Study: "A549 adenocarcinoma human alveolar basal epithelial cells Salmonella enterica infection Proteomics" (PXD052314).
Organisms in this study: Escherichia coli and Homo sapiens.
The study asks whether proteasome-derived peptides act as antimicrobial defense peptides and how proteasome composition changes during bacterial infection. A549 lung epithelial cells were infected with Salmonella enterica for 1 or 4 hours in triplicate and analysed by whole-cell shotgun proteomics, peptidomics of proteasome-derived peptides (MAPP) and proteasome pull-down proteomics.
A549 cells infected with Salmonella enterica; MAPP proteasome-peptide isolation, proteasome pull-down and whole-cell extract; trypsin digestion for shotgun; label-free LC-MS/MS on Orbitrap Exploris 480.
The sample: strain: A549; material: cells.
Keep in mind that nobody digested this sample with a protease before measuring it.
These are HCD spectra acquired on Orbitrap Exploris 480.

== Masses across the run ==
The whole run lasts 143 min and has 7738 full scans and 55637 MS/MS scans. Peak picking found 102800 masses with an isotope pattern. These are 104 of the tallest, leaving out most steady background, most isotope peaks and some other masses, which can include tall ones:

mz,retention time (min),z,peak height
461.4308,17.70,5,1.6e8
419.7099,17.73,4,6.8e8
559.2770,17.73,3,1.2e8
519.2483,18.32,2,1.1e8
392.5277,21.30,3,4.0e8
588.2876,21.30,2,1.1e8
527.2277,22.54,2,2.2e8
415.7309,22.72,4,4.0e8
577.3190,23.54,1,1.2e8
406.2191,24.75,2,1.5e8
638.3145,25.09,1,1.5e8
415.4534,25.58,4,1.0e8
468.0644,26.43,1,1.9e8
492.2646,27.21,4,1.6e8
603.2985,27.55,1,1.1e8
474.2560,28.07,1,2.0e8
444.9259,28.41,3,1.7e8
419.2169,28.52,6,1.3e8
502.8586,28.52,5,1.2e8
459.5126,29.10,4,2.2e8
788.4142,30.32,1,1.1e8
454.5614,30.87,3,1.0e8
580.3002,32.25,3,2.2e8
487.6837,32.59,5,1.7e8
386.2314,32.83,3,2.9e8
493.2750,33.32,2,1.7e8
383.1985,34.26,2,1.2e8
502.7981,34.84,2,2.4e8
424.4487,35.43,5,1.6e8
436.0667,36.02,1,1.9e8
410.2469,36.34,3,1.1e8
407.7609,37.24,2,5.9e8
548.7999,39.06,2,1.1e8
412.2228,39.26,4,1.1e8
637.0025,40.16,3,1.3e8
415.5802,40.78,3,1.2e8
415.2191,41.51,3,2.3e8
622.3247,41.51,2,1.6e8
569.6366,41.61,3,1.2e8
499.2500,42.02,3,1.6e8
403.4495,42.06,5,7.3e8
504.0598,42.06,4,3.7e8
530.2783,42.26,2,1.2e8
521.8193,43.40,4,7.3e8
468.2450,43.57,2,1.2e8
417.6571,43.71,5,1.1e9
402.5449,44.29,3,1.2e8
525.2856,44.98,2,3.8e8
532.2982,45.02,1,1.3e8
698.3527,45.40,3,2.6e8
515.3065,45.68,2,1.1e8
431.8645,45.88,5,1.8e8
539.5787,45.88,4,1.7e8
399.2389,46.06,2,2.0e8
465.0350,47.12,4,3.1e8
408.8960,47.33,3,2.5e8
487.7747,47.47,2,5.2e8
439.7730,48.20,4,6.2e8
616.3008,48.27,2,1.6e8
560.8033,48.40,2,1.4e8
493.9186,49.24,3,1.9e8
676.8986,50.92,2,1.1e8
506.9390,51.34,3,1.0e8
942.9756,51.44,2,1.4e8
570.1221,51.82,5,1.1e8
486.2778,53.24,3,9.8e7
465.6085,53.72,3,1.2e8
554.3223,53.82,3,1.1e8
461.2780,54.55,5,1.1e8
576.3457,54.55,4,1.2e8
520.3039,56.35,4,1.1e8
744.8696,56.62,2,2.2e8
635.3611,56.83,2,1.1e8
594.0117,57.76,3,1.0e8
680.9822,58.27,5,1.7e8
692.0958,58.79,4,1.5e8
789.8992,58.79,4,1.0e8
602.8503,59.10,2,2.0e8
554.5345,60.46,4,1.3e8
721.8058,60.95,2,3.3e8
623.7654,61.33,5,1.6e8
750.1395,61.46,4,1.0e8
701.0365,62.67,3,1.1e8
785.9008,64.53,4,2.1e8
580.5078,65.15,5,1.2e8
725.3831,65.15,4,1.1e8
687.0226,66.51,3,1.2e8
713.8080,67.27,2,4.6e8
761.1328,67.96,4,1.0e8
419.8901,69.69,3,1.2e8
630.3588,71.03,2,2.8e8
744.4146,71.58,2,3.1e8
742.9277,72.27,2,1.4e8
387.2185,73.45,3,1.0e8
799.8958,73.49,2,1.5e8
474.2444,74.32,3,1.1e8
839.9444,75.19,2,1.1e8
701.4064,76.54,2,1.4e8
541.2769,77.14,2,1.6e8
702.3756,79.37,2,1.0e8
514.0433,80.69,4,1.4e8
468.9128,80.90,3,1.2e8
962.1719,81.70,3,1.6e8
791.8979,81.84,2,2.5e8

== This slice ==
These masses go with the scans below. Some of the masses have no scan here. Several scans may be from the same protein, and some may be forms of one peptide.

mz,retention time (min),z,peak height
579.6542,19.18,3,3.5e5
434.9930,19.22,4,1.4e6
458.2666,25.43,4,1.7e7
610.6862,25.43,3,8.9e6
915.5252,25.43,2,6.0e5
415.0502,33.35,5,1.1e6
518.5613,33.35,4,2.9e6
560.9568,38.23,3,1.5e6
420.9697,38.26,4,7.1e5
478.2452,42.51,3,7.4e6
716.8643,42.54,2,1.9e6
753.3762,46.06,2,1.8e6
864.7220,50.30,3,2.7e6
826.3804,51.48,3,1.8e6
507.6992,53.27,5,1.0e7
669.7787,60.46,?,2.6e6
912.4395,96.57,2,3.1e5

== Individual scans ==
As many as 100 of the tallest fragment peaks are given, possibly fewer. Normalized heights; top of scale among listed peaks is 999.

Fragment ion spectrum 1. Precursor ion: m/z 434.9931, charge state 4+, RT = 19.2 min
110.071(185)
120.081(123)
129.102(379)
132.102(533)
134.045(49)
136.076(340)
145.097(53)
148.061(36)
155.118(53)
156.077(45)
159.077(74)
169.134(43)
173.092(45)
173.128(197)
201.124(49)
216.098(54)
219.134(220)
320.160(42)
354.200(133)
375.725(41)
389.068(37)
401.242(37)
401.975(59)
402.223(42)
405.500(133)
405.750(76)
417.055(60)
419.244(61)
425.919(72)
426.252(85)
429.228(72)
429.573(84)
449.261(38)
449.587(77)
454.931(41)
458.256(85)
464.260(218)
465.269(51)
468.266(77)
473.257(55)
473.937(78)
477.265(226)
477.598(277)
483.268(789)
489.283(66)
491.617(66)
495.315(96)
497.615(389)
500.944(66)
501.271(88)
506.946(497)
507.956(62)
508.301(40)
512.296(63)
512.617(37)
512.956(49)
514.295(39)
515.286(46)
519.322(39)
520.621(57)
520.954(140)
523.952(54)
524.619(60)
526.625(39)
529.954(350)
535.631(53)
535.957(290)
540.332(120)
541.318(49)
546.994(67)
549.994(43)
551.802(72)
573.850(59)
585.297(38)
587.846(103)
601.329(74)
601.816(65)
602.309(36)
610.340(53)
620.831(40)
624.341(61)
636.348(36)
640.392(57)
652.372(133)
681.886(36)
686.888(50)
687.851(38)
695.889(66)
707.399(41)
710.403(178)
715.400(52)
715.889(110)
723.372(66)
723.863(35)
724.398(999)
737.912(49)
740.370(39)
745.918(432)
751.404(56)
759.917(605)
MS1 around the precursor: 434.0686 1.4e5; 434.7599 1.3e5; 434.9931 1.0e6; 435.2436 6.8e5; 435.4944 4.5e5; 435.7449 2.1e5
Matched peaks: 110.071 Imm-H, 132.102 y1, 159.077 internal AS, 201.124 y2-18, 216.098 internal SGA, 219.134 y2, 375.725 b7-18^2, 464.260 b12^3, 483.268 b13^3, 506.946 b14^3, 512.296 b5, 519.322 b9^2, 535.957 b15^3, 587.846 b10^2, 640.392 b6, 652.372 b11^2, 686.888 b12-18^2, 695.889 b12^2, 715.400 b13-18^2, 715.889 b13-17^2, 724.398 b13^2, 751.404 b14-17^2, 759.917 b14^2
Hits:
1) GGQRIKQIRHESGASI, 0.99
Source protein: Heterogeneous nuclear ribonucleoprotein K (HNRNPK, P61978)

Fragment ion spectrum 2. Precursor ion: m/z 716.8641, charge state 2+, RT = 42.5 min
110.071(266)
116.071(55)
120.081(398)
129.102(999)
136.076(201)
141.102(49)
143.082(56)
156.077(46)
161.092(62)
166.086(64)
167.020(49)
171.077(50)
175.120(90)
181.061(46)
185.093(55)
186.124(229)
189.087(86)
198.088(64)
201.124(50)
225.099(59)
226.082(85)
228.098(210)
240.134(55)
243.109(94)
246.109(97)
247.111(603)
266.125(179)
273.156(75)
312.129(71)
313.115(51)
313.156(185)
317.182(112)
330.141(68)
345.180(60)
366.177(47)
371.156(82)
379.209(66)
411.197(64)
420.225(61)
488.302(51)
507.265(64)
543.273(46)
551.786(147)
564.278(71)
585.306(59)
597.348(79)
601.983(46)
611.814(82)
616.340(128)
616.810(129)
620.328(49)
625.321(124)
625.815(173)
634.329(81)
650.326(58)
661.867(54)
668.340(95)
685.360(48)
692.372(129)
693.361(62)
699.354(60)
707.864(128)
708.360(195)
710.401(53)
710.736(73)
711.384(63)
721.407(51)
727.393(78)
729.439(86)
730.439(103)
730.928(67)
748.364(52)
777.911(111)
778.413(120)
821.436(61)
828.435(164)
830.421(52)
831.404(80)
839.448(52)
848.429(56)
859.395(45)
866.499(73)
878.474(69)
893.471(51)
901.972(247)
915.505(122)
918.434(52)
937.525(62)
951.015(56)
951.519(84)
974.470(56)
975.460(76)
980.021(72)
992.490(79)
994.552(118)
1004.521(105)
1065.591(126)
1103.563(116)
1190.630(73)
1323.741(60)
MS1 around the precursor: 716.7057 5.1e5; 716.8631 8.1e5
Matched peaks: 120.081 Imm-F, 136.076 Imm-Y, 166.086 y1, 225.099 b2-18, 226.082 b2-17, 243.109 b2, 273.156 internal SGK, 312.129 b3-18, 313.115 b3-17, 313.156 y2, 330.141 b3, 366.177 y6-17^2, 411.197 b4-18, 420.225 internal KQY, 551.786 b10-18^2, 585.306 y5, 625.321 b11-18^2, 625.815 b11-17^2, 634.329 b11^2, 668.340 b6-17, 685.360 b6, 707.864 parent-18^2, 708.360 parent-17^2, 748.364 y6, 830.421 b7-18, 831.404 b7-17, 848.429 b7, 859.395 y7-17, 918.434 b8-17, 974.470 b9-18, 975.460 b9-17, 992.490 b9, 1004.521 y8, 1103.563 b10-17, 1190.630 y10
Hits:
1) QNSVKQYSGKFF, 0.99
Source protein: Heterogeneous nuclear ribonucleoprotein K (HNRNPK, P61978)

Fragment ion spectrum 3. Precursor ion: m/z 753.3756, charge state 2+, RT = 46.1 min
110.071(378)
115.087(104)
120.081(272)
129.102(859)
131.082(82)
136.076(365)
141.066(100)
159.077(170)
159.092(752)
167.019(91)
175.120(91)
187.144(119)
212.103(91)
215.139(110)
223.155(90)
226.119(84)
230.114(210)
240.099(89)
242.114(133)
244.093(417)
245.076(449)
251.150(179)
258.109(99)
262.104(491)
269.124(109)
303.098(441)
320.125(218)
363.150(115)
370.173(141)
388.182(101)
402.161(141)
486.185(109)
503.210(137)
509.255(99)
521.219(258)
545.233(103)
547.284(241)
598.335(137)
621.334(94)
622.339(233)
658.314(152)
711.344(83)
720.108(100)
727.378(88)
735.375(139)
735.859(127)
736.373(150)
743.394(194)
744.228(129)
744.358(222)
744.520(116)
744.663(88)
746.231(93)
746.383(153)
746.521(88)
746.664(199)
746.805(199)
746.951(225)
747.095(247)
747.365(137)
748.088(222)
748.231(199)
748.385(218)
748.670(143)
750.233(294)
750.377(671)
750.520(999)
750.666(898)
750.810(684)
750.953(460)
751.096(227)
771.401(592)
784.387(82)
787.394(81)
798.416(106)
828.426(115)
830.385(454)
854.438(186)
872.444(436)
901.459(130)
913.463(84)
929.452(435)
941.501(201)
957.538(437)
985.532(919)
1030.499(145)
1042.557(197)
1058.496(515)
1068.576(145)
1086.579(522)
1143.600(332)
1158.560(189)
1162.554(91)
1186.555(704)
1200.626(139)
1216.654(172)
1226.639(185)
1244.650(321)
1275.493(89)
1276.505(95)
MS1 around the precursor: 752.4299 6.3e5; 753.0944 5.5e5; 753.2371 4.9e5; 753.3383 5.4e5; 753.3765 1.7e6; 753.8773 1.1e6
Matched peaks: 244.093 y2-18, 245.076 y2-17, 262.104 y2, 363.150 y3, 388.182 internal TGTQ, 402.161 y4-18, 503.210 y5-18, 521.219 y5, 545.233 b5, 658.314 b6, 771.401 b7, 854.438 b8-18, 872.444 b8, 957.538 a9, 985.532 b9, 1068.576 b10-18, 1086.579 b10, 1143.600 b11, 1216.654 a12, 1226.639 b12-18, 1244.650 b12
Hits:
1) GSEDRIITITGTQD, 0.99
Source protein: Heterogeneous nuclear ribonucleoprotein K (HNRNPK, P61978)

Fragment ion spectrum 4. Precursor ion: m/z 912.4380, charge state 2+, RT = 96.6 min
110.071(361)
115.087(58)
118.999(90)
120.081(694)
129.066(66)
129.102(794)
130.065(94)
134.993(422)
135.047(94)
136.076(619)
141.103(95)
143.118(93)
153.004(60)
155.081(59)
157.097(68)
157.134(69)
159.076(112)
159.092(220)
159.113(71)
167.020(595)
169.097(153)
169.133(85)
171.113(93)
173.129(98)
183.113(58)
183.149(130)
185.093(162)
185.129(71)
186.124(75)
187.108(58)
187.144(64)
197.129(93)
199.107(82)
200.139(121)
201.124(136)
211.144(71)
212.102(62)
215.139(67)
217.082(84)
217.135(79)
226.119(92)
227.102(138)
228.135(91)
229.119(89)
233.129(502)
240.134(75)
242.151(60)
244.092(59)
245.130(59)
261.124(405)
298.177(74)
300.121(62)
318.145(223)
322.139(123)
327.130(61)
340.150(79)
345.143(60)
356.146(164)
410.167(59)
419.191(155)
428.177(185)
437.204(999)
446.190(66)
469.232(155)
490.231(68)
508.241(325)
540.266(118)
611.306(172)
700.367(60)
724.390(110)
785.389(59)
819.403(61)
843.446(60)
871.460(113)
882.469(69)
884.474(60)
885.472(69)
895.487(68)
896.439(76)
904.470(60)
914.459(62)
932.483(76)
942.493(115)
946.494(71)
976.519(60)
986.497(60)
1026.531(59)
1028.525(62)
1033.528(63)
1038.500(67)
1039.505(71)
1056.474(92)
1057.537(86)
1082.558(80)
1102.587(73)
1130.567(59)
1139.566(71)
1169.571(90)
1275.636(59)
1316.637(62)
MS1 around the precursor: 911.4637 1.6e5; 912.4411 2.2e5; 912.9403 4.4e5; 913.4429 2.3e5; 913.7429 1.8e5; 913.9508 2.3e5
Matched peaks: 120.081 Imm-F, 129.066 b2, 136.076 Imm-Y, 159.076 y2-18, 244.092 b3, 318.145 internal PYG, 322.139 y3-18, 327.130 b4-18, 340.150 y3, 345.143 b4, 356.146 internal PEE, 419.191 y4-18, 428.177 b5-18, 437.204 y4, 446.190 b5, 469.232 internal PEEL, 490.231 y5-18, 508.241 y5, 540.266 internal PEELA, 611.306 internal PEELAA, 1056.474 b11, 1169.571 b12, 1316.637 b13
Hits:
1) GADTTPEELAALFAPYGT, 0.99
Source protein: RNA-binding protein 14 (RBM14, Q96PK6)

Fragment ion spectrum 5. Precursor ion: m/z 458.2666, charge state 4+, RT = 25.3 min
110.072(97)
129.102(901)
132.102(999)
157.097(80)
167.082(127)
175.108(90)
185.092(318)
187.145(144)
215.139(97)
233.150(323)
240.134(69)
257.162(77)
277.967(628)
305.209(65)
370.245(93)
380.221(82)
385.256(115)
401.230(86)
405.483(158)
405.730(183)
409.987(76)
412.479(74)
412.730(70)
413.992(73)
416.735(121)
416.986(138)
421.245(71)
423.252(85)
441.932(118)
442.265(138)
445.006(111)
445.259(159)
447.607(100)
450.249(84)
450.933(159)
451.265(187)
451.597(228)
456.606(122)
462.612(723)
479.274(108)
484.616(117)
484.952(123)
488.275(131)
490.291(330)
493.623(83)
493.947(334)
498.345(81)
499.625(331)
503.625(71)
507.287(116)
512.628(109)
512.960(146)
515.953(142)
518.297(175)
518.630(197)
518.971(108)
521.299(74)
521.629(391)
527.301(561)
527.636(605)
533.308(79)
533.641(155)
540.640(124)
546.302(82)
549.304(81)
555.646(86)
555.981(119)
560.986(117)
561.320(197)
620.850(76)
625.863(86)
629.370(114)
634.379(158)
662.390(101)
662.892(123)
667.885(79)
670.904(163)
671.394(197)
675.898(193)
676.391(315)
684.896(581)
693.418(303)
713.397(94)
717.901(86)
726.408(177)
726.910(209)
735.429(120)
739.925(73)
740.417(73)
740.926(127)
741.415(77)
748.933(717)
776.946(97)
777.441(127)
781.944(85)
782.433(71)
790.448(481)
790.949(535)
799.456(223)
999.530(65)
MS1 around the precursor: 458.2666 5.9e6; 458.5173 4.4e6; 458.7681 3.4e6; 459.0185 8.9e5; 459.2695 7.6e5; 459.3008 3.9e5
Matched peaks: 132.102 y1, 215.139 y2-18, 233.150 y2, 240.134 b3-17, 257.162 b3, 305.209 b6-17^2, 370.245 internal GAKI, 385.256 b4, 423.252 b11^3, 498.345 b5, 499.625 b13^3, 533.308 b14^3, 625.863 b11-17^2, 634.379 b11^2, 675.898 b12-18^2, 676.391 b12-17^2, 684.896 b12^2, 739.925 b13-18^2, 740.417 b13-17^2, 740.926 b13-17^2+i, 748.933 b13^2, 790.448 b14-18^2, 790.949 b14-17^2, 799.456 b14^2
Hits:
1) KGAKIKELRENTQTTI, 0.99
Source protein: Heterogeneous nuclear ribonucleoprotein K (HNRNPK, P61978)

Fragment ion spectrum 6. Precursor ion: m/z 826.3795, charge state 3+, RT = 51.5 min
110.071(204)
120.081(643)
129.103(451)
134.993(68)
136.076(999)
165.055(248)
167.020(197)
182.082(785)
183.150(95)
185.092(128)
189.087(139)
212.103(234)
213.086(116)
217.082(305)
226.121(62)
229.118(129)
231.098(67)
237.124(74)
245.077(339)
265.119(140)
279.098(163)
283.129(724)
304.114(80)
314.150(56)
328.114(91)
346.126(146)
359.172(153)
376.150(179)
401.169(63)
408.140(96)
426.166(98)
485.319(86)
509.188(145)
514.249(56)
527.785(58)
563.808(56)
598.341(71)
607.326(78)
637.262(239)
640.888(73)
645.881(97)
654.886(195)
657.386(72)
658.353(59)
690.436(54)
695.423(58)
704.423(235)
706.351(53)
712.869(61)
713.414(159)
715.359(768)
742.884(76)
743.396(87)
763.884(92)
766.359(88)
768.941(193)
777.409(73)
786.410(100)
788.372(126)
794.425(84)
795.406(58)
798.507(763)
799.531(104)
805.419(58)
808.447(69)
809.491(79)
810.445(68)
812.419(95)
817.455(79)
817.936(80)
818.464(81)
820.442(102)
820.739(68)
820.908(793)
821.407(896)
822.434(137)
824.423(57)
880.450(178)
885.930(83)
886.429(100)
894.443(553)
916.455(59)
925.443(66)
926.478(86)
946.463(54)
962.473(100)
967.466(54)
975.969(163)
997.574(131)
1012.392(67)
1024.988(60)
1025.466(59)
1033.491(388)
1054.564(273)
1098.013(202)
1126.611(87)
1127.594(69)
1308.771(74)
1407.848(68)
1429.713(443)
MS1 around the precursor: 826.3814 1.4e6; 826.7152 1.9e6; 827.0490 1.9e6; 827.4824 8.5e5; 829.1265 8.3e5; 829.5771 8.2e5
Matched peaks: 120.081 Imm-F, 136.076 Imm-Y, 182.082 y1, 185.092 internal SP, 189.087 a2, 212.103 internal PN, 213.086 internal DP, 217.082 b2, 226.121 internal QP, 231.098 internal ET, 245.077 internal DE, 265.119 y2-18, 279.098 internal YD, 283.129 y2, 304.114 b3, 328.114 internal DET-18, 346.126 internal DET, 359.172 internal PNF, 376.150 internal PYD, 401.169 b4, 408.140 internal YDE, 426.166 internal FYD, 509.188 y4-18, 514.249 b5, 527.785 b10^2, 637.262 internal PNFYD, 706.351 b13-18^2, 715.359 b13^2, 763.884 b14^2, 820.908 b15^2, 821.407 b15^2+i, 885.930 b16-17^2, 886.429 b16-17^2+i, 894.443 b16^2, 967.466 b17-17^2, 975.969 b17^2, 1033.491 b18^2, 1054.564 b10, 1098.013 b19^2, 1429.713 b13
Hits:
1) SESPIKGRAQPYDPNFYDETY, 0.99
Source protein: Heterogeneous nuclear ribonucleoprotein K (HNRNPK, P61978)

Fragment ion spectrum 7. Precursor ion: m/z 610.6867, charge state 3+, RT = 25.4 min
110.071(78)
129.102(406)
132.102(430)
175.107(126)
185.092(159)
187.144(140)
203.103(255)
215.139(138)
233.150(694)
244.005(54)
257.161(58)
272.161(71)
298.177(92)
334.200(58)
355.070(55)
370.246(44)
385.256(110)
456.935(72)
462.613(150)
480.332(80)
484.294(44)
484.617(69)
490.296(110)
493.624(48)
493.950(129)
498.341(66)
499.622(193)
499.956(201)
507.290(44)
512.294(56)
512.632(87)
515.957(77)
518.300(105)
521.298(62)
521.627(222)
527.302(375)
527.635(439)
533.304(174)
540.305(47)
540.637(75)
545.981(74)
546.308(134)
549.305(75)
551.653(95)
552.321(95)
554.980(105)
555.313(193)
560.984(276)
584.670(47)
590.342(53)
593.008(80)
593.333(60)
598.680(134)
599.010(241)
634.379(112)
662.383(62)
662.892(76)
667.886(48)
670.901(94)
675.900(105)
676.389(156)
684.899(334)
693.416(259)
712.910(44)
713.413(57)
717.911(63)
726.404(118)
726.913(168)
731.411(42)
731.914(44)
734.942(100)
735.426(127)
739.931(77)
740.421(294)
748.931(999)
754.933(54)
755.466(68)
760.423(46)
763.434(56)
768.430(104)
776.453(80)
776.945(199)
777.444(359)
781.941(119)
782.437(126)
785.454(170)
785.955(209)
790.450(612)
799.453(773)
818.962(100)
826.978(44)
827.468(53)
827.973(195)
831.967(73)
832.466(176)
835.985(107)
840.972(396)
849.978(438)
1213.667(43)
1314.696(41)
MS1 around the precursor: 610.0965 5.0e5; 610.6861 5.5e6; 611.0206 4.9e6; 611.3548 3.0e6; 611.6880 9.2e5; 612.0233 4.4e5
Same neutral mass as scan 5, in a different charge state and at about the same time. Recurring here: scan 5's b4, b5, b11^2, b12^2, b13^2, b14^2, y1 and y2.
Matched peaks: 132.102 y1, 215.139 y2-18, 233.150 y2, 257.161 b3, 334.200 y3, 370.246 internal GAKI, 385.256 b4, 480.332 b5-18, 498.341 b5, 634.379 b11^2, 675.900 b12-18^2, 676.389 b12-17^2, 684.899 b12^2, 739.931 b13-18^2, 740.421 b13-17^2, 748.931 b13^2, 790.450 b14-18^2, 799.453 b14^2, 840.972 b15-18^2, 849.978 b15^2, 1314.696 y11-18
Hits:
1) KGAKIKELRENTQTTI, 0.99
Source protein: Heterogeneous nuclear ribonucleoprotein K (HNRNPK, P61978)

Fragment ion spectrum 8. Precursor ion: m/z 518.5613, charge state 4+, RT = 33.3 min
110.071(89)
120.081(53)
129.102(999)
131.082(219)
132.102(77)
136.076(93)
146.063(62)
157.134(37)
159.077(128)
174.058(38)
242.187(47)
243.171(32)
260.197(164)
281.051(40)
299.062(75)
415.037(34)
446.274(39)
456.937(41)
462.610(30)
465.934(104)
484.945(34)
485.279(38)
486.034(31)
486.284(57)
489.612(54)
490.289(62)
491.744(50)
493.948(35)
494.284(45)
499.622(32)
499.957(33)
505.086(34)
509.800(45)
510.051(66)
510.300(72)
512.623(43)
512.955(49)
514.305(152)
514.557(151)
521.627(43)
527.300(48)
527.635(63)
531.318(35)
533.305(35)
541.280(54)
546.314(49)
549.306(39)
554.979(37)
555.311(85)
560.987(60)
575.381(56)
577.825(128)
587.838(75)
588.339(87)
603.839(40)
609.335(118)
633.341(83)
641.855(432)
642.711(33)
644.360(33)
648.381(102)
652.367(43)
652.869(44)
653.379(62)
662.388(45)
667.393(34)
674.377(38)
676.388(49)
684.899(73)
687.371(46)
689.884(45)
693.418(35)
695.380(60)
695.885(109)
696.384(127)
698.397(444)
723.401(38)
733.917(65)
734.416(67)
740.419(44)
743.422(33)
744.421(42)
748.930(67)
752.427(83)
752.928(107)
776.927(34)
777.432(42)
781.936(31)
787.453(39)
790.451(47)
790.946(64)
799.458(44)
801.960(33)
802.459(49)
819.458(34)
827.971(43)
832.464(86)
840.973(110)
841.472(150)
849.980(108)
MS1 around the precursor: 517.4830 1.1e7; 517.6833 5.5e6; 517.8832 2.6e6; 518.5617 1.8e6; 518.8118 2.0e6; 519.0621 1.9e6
Against scan 7, the neutral mass is about 241.18 Da heavier. Recurring here: that scan's b12^2, b13^2, b14^2, b15^2 and y1. Shifted by that mass: scan 7's y3 to 575.381 (y5 here).
Matched peaks: 120.081 b3-18^2, 132.102 y1, 242.187 y2-18, 243.171 y2-17, 260.197 y2, 456.937 b12^3, 499.622 b13^3, 499.957 b13^3+i, 514.305 parent-17^4, 514.557 parent-17^4+i, 533.305 b14^3, 575.381 y5, 648.381 y17^3, 676.388 b12-17^2, 684.899 b12^2, 723.401 y12^2, 740.419 b13-17^2, 748.930 b13^2, 787.453 y13^2, 790.451 b14-18^2, 790.946 b14-17^2, 799.458 b14^2, 840.973 b15-18^2, 841.472 b15-17^2, 849.980 b15^2
Hits:
1) KGAKIKELRENTQTTIKL, 0.99
Source protein: Heterogeneous nuclear ribonucleoprotein K (HNRNPK, P61978)

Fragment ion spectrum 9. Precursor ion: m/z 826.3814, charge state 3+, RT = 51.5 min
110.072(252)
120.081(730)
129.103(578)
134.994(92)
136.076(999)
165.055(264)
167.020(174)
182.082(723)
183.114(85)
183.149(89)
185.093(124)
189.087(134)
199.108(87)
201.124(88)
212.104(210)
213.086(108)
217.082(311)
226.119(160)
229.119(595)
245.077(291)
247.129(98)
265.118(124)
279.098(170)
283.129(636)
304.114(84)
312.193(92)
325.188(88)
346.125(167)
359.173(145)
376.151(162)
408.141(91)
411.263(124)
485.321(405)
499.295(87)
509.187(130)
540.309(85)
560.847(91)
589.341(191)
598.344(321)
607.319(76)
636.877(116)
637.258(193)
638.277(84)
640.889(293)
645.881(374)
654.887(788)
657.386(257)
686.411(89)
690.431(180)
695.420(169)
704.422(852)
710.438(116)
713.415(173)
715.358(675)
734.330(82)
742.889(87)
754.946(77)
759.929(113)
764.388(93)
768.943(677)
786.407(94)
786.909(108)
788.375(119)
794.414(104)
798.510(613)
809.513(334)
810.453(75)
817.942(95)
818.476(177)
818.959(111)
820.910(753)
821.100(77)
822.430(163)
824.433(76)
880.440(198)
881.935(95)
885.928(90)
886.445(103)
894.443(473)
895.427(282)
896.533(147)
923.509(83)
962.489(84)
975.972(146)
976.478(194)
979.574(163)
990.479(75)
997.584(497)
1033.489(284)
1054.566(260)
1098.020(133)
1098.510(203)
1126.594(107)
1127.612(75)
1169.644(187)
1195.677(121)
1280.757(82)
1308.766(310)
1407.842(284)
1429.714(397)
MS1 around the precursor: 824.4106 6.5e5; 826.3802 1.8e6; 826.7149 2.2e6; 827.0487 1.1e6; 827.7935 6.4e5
The same precursor as scan 6 and at about the same time. Recurring here: that scan's b13, b13^2, b15^2, b16^2, b17^2, b18^2, y1 and y2.
Matched peaks: 120.081 Imm-F, 136.076 Imm-Y, 182.082 y1, 189.087 a2, 217.082 b2, 265.118 y2-18, 283.129 y2, 304.114 b3, 346.125 internal DET, 359.173 internal PNF, 376.151 internal PYD, 408.141 internal YDE, 509.187 y4-18, 715.358 b13^2, 820.910 b15^2, 885.928 b16-17^2, 894.443 b16^2, 975.972 b17^2, 976.478 b17^2+i, 1033.489 b18^2, 1054.566 b10, 1429.714 b13
Hits:
1) SESPIKGRAQPYDPNFYDETY, 0.99
Source protein: Heterogeneous nuclear ribonucleoprotein K (HNRNPK, P61978)

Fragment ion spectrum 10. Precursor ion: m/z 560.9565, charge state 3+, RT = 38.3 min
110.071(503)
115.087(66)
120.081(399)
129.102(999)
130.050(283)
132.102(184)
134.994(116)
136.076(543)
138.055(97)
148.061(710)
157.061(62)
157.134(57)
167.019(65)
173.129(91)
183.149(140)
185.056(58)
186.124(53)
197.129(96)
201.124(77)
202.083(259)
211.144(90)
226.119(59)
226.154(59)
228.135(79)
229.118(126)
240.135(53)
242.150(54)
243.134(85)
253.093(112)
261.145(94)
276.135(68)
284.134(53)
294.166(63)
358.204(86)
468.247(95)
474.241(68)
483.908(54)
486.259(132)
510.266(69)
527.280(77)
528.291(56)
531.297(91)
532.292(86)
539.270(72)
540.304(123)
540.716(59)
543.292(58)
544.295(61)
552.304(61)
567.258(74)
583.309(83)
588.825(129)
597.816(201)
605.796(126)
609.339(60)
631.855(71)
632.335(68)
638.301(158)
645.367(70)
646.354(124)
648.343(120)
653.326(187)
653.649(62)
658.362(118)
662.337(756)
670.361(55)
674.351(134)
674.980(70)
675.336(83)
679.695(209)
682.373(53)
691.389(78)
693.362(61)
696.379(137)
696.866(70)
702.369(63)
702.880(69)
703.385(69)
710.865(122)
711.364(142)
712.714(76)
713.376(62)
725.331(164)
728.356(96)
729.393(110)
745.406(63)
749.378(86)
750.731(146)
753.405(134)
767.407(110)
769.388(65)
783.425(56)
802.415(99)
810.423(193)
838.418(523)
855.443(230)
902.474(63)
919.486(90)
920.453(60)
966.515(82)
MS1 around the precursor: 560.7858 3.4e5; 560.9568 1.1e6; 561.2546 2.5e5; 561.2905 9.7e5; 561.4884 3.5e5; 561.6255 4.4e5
Matched peaks: 110.071 Imm-H, 130.050 y1-18, 148.061 y1, 243.134 y2-18, 261.145 y2, 284.134 b5^2, 294.166 b2, 486.259 internal KIDE, 531.297 b10-18^2, 539.270 a5, 540.304 b10^2, 567.258 b5, 597.816 b11^2, 638.301 b6, 653.326 b12-18^2, 662.337 b12^2, 710.865 b13^2, 711.364 b13^2+i, 725.331 b7, 767.407 b14^2, 810.423 a8, 838.418 b8, 966.515 b9
Hits:
1) RHESGASIKIDEPLE, 0.99
Source protein: Heterogeneous nuclear ribonucleoprotein K (HNRNPK, P61978)

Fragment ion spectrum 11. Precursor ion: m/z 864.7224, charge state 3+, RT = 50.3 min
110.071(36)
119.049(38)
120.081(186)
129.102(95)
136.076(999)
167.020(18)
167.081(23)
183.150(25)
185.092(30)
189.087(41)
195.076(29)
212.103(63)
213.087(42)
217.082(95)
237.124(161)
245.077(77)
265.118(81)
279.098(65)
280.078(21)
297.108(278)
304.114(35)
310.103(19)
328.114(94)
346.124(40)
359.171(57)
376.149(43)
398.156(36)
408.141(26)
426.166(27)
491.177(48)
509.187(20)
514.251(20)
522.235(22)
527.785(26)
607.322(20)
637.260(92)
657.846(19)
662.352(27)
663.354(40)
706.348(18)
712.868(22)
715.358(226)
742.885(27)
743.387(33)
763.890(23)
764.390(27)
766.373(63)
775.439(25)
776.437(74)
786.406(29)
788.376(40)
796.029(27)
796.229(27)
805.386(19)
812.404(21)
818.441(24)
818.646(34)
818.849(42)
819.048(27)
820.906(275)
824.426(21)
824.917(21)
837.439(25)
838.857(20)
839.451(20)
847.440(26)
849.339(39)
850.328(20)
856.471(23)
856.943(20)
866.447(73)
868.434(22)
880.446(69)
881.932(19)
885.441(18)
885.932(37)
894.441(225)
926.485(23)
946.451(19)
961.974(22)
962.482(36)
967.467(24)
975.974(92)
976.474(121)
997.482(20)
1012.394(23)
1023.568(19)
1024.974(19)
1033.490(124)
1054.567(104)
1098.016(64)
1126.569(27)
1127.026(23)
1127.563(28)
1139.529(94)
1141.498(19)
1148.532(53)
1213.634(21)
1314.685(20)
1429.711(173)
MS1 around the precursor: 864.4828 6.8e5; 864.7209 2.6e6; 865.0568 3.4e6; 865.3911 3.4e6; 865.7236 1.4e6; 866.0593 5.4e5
Compared with scan 9, this peptide measures about 115.02 Da heavier. The peaks in common include that scan's b3, b10, b13, b13^2, b15^2, b16^2, b17^2 and b18^2. Shifted by that mass: scan 9's y1 to 297.108 (y2 here), y2 to 398.156 (y3 here).
Matched peaks: 120.081 Imm-F, 136.076 Imm-Y, 167.081 internal SP-18, 185.092 internal SP, 189.087 a2, 212.103 internal PN, 213.087 internal DP, 217.082 b2, 237.124 internal TY-28, 245.077 internal DE, 265.118 internal TY, 279.098 y2-18, 297.108 y2, 304.114 b3, 328.114 internal DET-18, 346.124 internal DET, 359.171 internal PNF, 376.149 internal PYD, 398.156 y3, 408.141 internal YDE, 426.166 internal FYD, 509.187 y4-18, 514.251 b5, 522.235 internal PNFY, 527.785 b10^2, 637.260 internal PNFYD, 657.846 b12^2, 706.348 b13-18^2, 715.358 b13^2, 763.890 b14^2, 764.390 b14^2+i, 820.906 b15^2, 885.441 b16-18^2, 885.932 b16-17^2, 894.441 b16^2, 967.467 b17-17^2, 975.974 b17^2, 976.474 b17^2+i, 1024.974 b18-17^2, 1033.490 b18^2, 1054.567 b10, 1098.016 b19^2, 1139.529 b20-18^2, 1148.532 b20^2, 1314.685 b12, 1429.711 b13
Hits:
1) SESPIKGRAQPYDPNFYDETYD, 0.99
Source protein: Heterogeneous nuclear ribonucleoprotein K (HNRNPK, P61978)

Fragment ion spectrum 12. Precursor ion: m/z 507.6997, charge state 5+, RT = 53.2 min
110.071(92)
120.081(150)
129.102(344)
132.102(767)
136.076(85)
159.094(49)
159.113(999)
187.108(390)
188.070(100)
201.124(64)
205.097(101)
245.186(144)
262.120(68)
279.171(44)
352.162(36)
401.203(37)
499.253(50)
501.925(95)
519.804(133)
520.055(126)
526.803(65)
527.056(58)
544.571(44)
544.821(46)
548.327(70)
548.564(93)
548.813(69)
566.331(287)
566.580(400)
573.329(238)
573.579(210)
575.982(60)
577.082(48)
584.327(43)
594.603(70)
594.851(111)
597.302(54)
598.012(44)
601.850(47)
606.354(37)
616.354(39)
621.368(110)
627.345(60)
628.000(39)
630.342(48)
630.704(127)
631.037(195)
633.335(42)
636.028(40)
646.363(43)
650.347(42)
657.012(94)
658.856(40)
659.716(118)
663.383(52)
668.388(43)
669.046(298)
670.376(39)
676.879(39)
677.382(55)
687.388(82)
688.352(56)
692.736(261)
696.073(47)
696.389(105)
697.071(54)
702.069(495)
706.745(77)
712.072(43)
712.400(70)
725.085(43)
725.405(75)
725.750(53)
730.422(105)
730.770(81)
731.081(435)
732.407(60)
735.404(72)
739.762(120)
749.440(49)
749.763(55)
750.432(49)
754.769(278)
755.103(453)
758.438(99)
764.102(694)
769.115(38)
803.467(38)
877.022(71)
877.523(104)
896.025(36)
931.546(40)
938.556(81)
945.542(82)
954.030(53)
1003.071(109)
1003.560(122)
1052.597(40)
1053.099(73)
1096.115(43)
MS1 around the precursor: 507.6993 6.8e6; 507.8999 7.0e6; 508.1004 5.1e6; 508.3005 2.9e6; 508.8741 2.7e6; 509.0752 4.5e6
Matched peaks: no ion series assigned
Hits: no confident match

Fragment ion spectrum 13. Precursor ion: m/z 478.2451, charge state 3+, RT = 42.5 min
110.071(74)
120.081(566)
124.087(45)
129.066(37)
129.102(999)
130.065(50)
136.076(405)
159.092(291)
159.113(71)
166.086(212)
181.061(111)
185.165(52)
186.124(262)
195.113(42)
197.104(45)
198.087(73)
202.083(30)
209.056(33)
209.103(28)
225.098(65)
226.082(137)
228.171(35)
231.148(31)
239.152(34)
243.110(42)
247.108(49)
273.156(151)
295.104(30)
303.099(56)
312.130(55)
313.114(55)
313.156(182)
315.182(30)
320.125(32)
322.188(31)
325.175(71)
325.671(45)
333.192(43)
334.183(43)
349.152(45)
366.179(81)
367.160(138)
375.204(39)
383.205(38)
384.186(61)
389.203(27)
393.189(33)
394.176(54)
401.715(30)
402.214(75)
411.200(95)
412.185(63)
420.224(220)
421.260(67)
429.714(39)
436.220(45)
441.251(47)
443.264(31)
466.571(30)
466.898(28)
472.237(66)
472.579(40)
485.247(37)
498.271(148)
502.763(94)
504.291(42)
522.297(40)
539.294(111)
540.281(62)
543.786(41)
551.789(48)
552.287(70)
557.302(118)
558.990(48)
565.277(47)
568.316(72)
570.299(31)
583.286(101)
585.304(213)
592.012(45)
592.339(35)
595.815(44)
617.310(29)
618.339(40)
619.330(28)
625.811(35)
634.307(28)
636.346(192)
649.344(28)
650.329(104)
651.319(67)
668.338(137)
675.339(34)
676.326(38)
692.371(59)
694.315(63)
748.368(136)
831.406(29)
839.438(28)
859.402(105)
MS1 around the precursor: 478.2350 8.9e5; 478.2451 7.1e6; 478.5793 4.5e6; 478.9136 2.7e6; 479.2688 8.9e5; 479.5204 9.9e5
The same neutral mass as scan 2, at another charge and at about the same time. Shared peaks include scan 2's b2, y1, y2, y5 and y6.
Matched peaks: 120.081 Imm-F, 136.076 Imm-Y, 166.086 y1, 186.124 internal GK, 202.083 internal NS, 225.098 b2-18, 226.082 b2-17, 228.171 internal VK, 243.110 b2, 273.156 internal SGK, 312.130 b3-18, 313.114 b3-17, 313.156 y2, 333.192 internal GKF, 334.183 b6-18^2, 366.179 y6-17^2, 411.200 b4-18, 412.185 b4-17, 420.224 internal KQY, 429.714 y7-18^2, 436.220 internal YSGK, 441.251 y3, 443.264 internal SVKQ, 472.237 parent-18^3, 472.579 parent-17^3, 498.271 y4, 502.763 y8^2, 539.294 b5-18, 540.281 b5-17, 543.786 y9-17^2, 551.789 b10-18^2, 557.302 b5, 585.304 y5, 595.815 y10^2, 625.811 b11-17^2, 668.338 b6-17, 748.368 y6, 831.406 b7-17, 859.402 y7-17
Hits:
1) QNSVKQYSGKFF, 0.99
Source protein: Heterogeneous nuclear ribonucleoprotein K (HNRNPK, P61978)

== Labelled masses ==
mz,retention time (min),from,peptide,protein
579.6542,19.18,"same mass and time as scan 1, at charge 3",GGQRIKQIRHESGASI,HNRNPK
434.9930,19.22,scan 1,GGQRIKQIRHESGASI,HNRNPK
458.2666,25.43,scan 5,KGAKIKELRENTQTTI,HNRNPK
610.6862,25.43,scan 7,KGAKIKELRENTQTTI,HNRNPK
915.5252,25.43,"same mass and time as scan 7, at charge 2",KGAKIKELRENTQTTI,HNRNPK
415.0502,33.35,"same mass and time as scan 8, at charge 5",KGAKIKELRENTQTTIKL,HNRNPK
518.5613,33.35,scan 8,KGAKIKELRENTQTTIKL,HNRNPK
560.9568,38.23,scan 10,RHESGASIKIDEPLE,HNRNPK
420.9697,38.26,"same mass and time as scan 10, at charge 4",RHESGASIKIDEPLE,HNRNPK
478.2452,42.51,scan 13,QNSVKQYSGKFF,HNRNPK
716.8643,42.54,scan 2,QNSVKQYSGKFF,HNRNPK
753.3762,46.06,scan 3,GSEDRIITITGTQD,HNRNPK
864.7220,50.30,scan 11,SESPIKGRAQPYDPNFYDETYD,HNRNPK
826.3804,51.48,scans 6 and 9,SESPIKGRAQPYDPNFYDETY,HNRNPK
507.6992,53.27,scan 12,unlabelled,-
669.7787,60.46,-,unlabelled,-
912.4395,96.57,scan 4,GADTTPEELAALFAPYGT,RBM14

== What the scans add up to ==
- Scans 1, 2, 3, 5, 6, 7, 8, 9, 10, 11 and 13: 8 peptides of Heterogeneous nuclear ribonucleoprotein K (HNRNPK, P61978). These scans cover residues 163-180, 214-235, 406-442 and 452-463 of its 463 residues.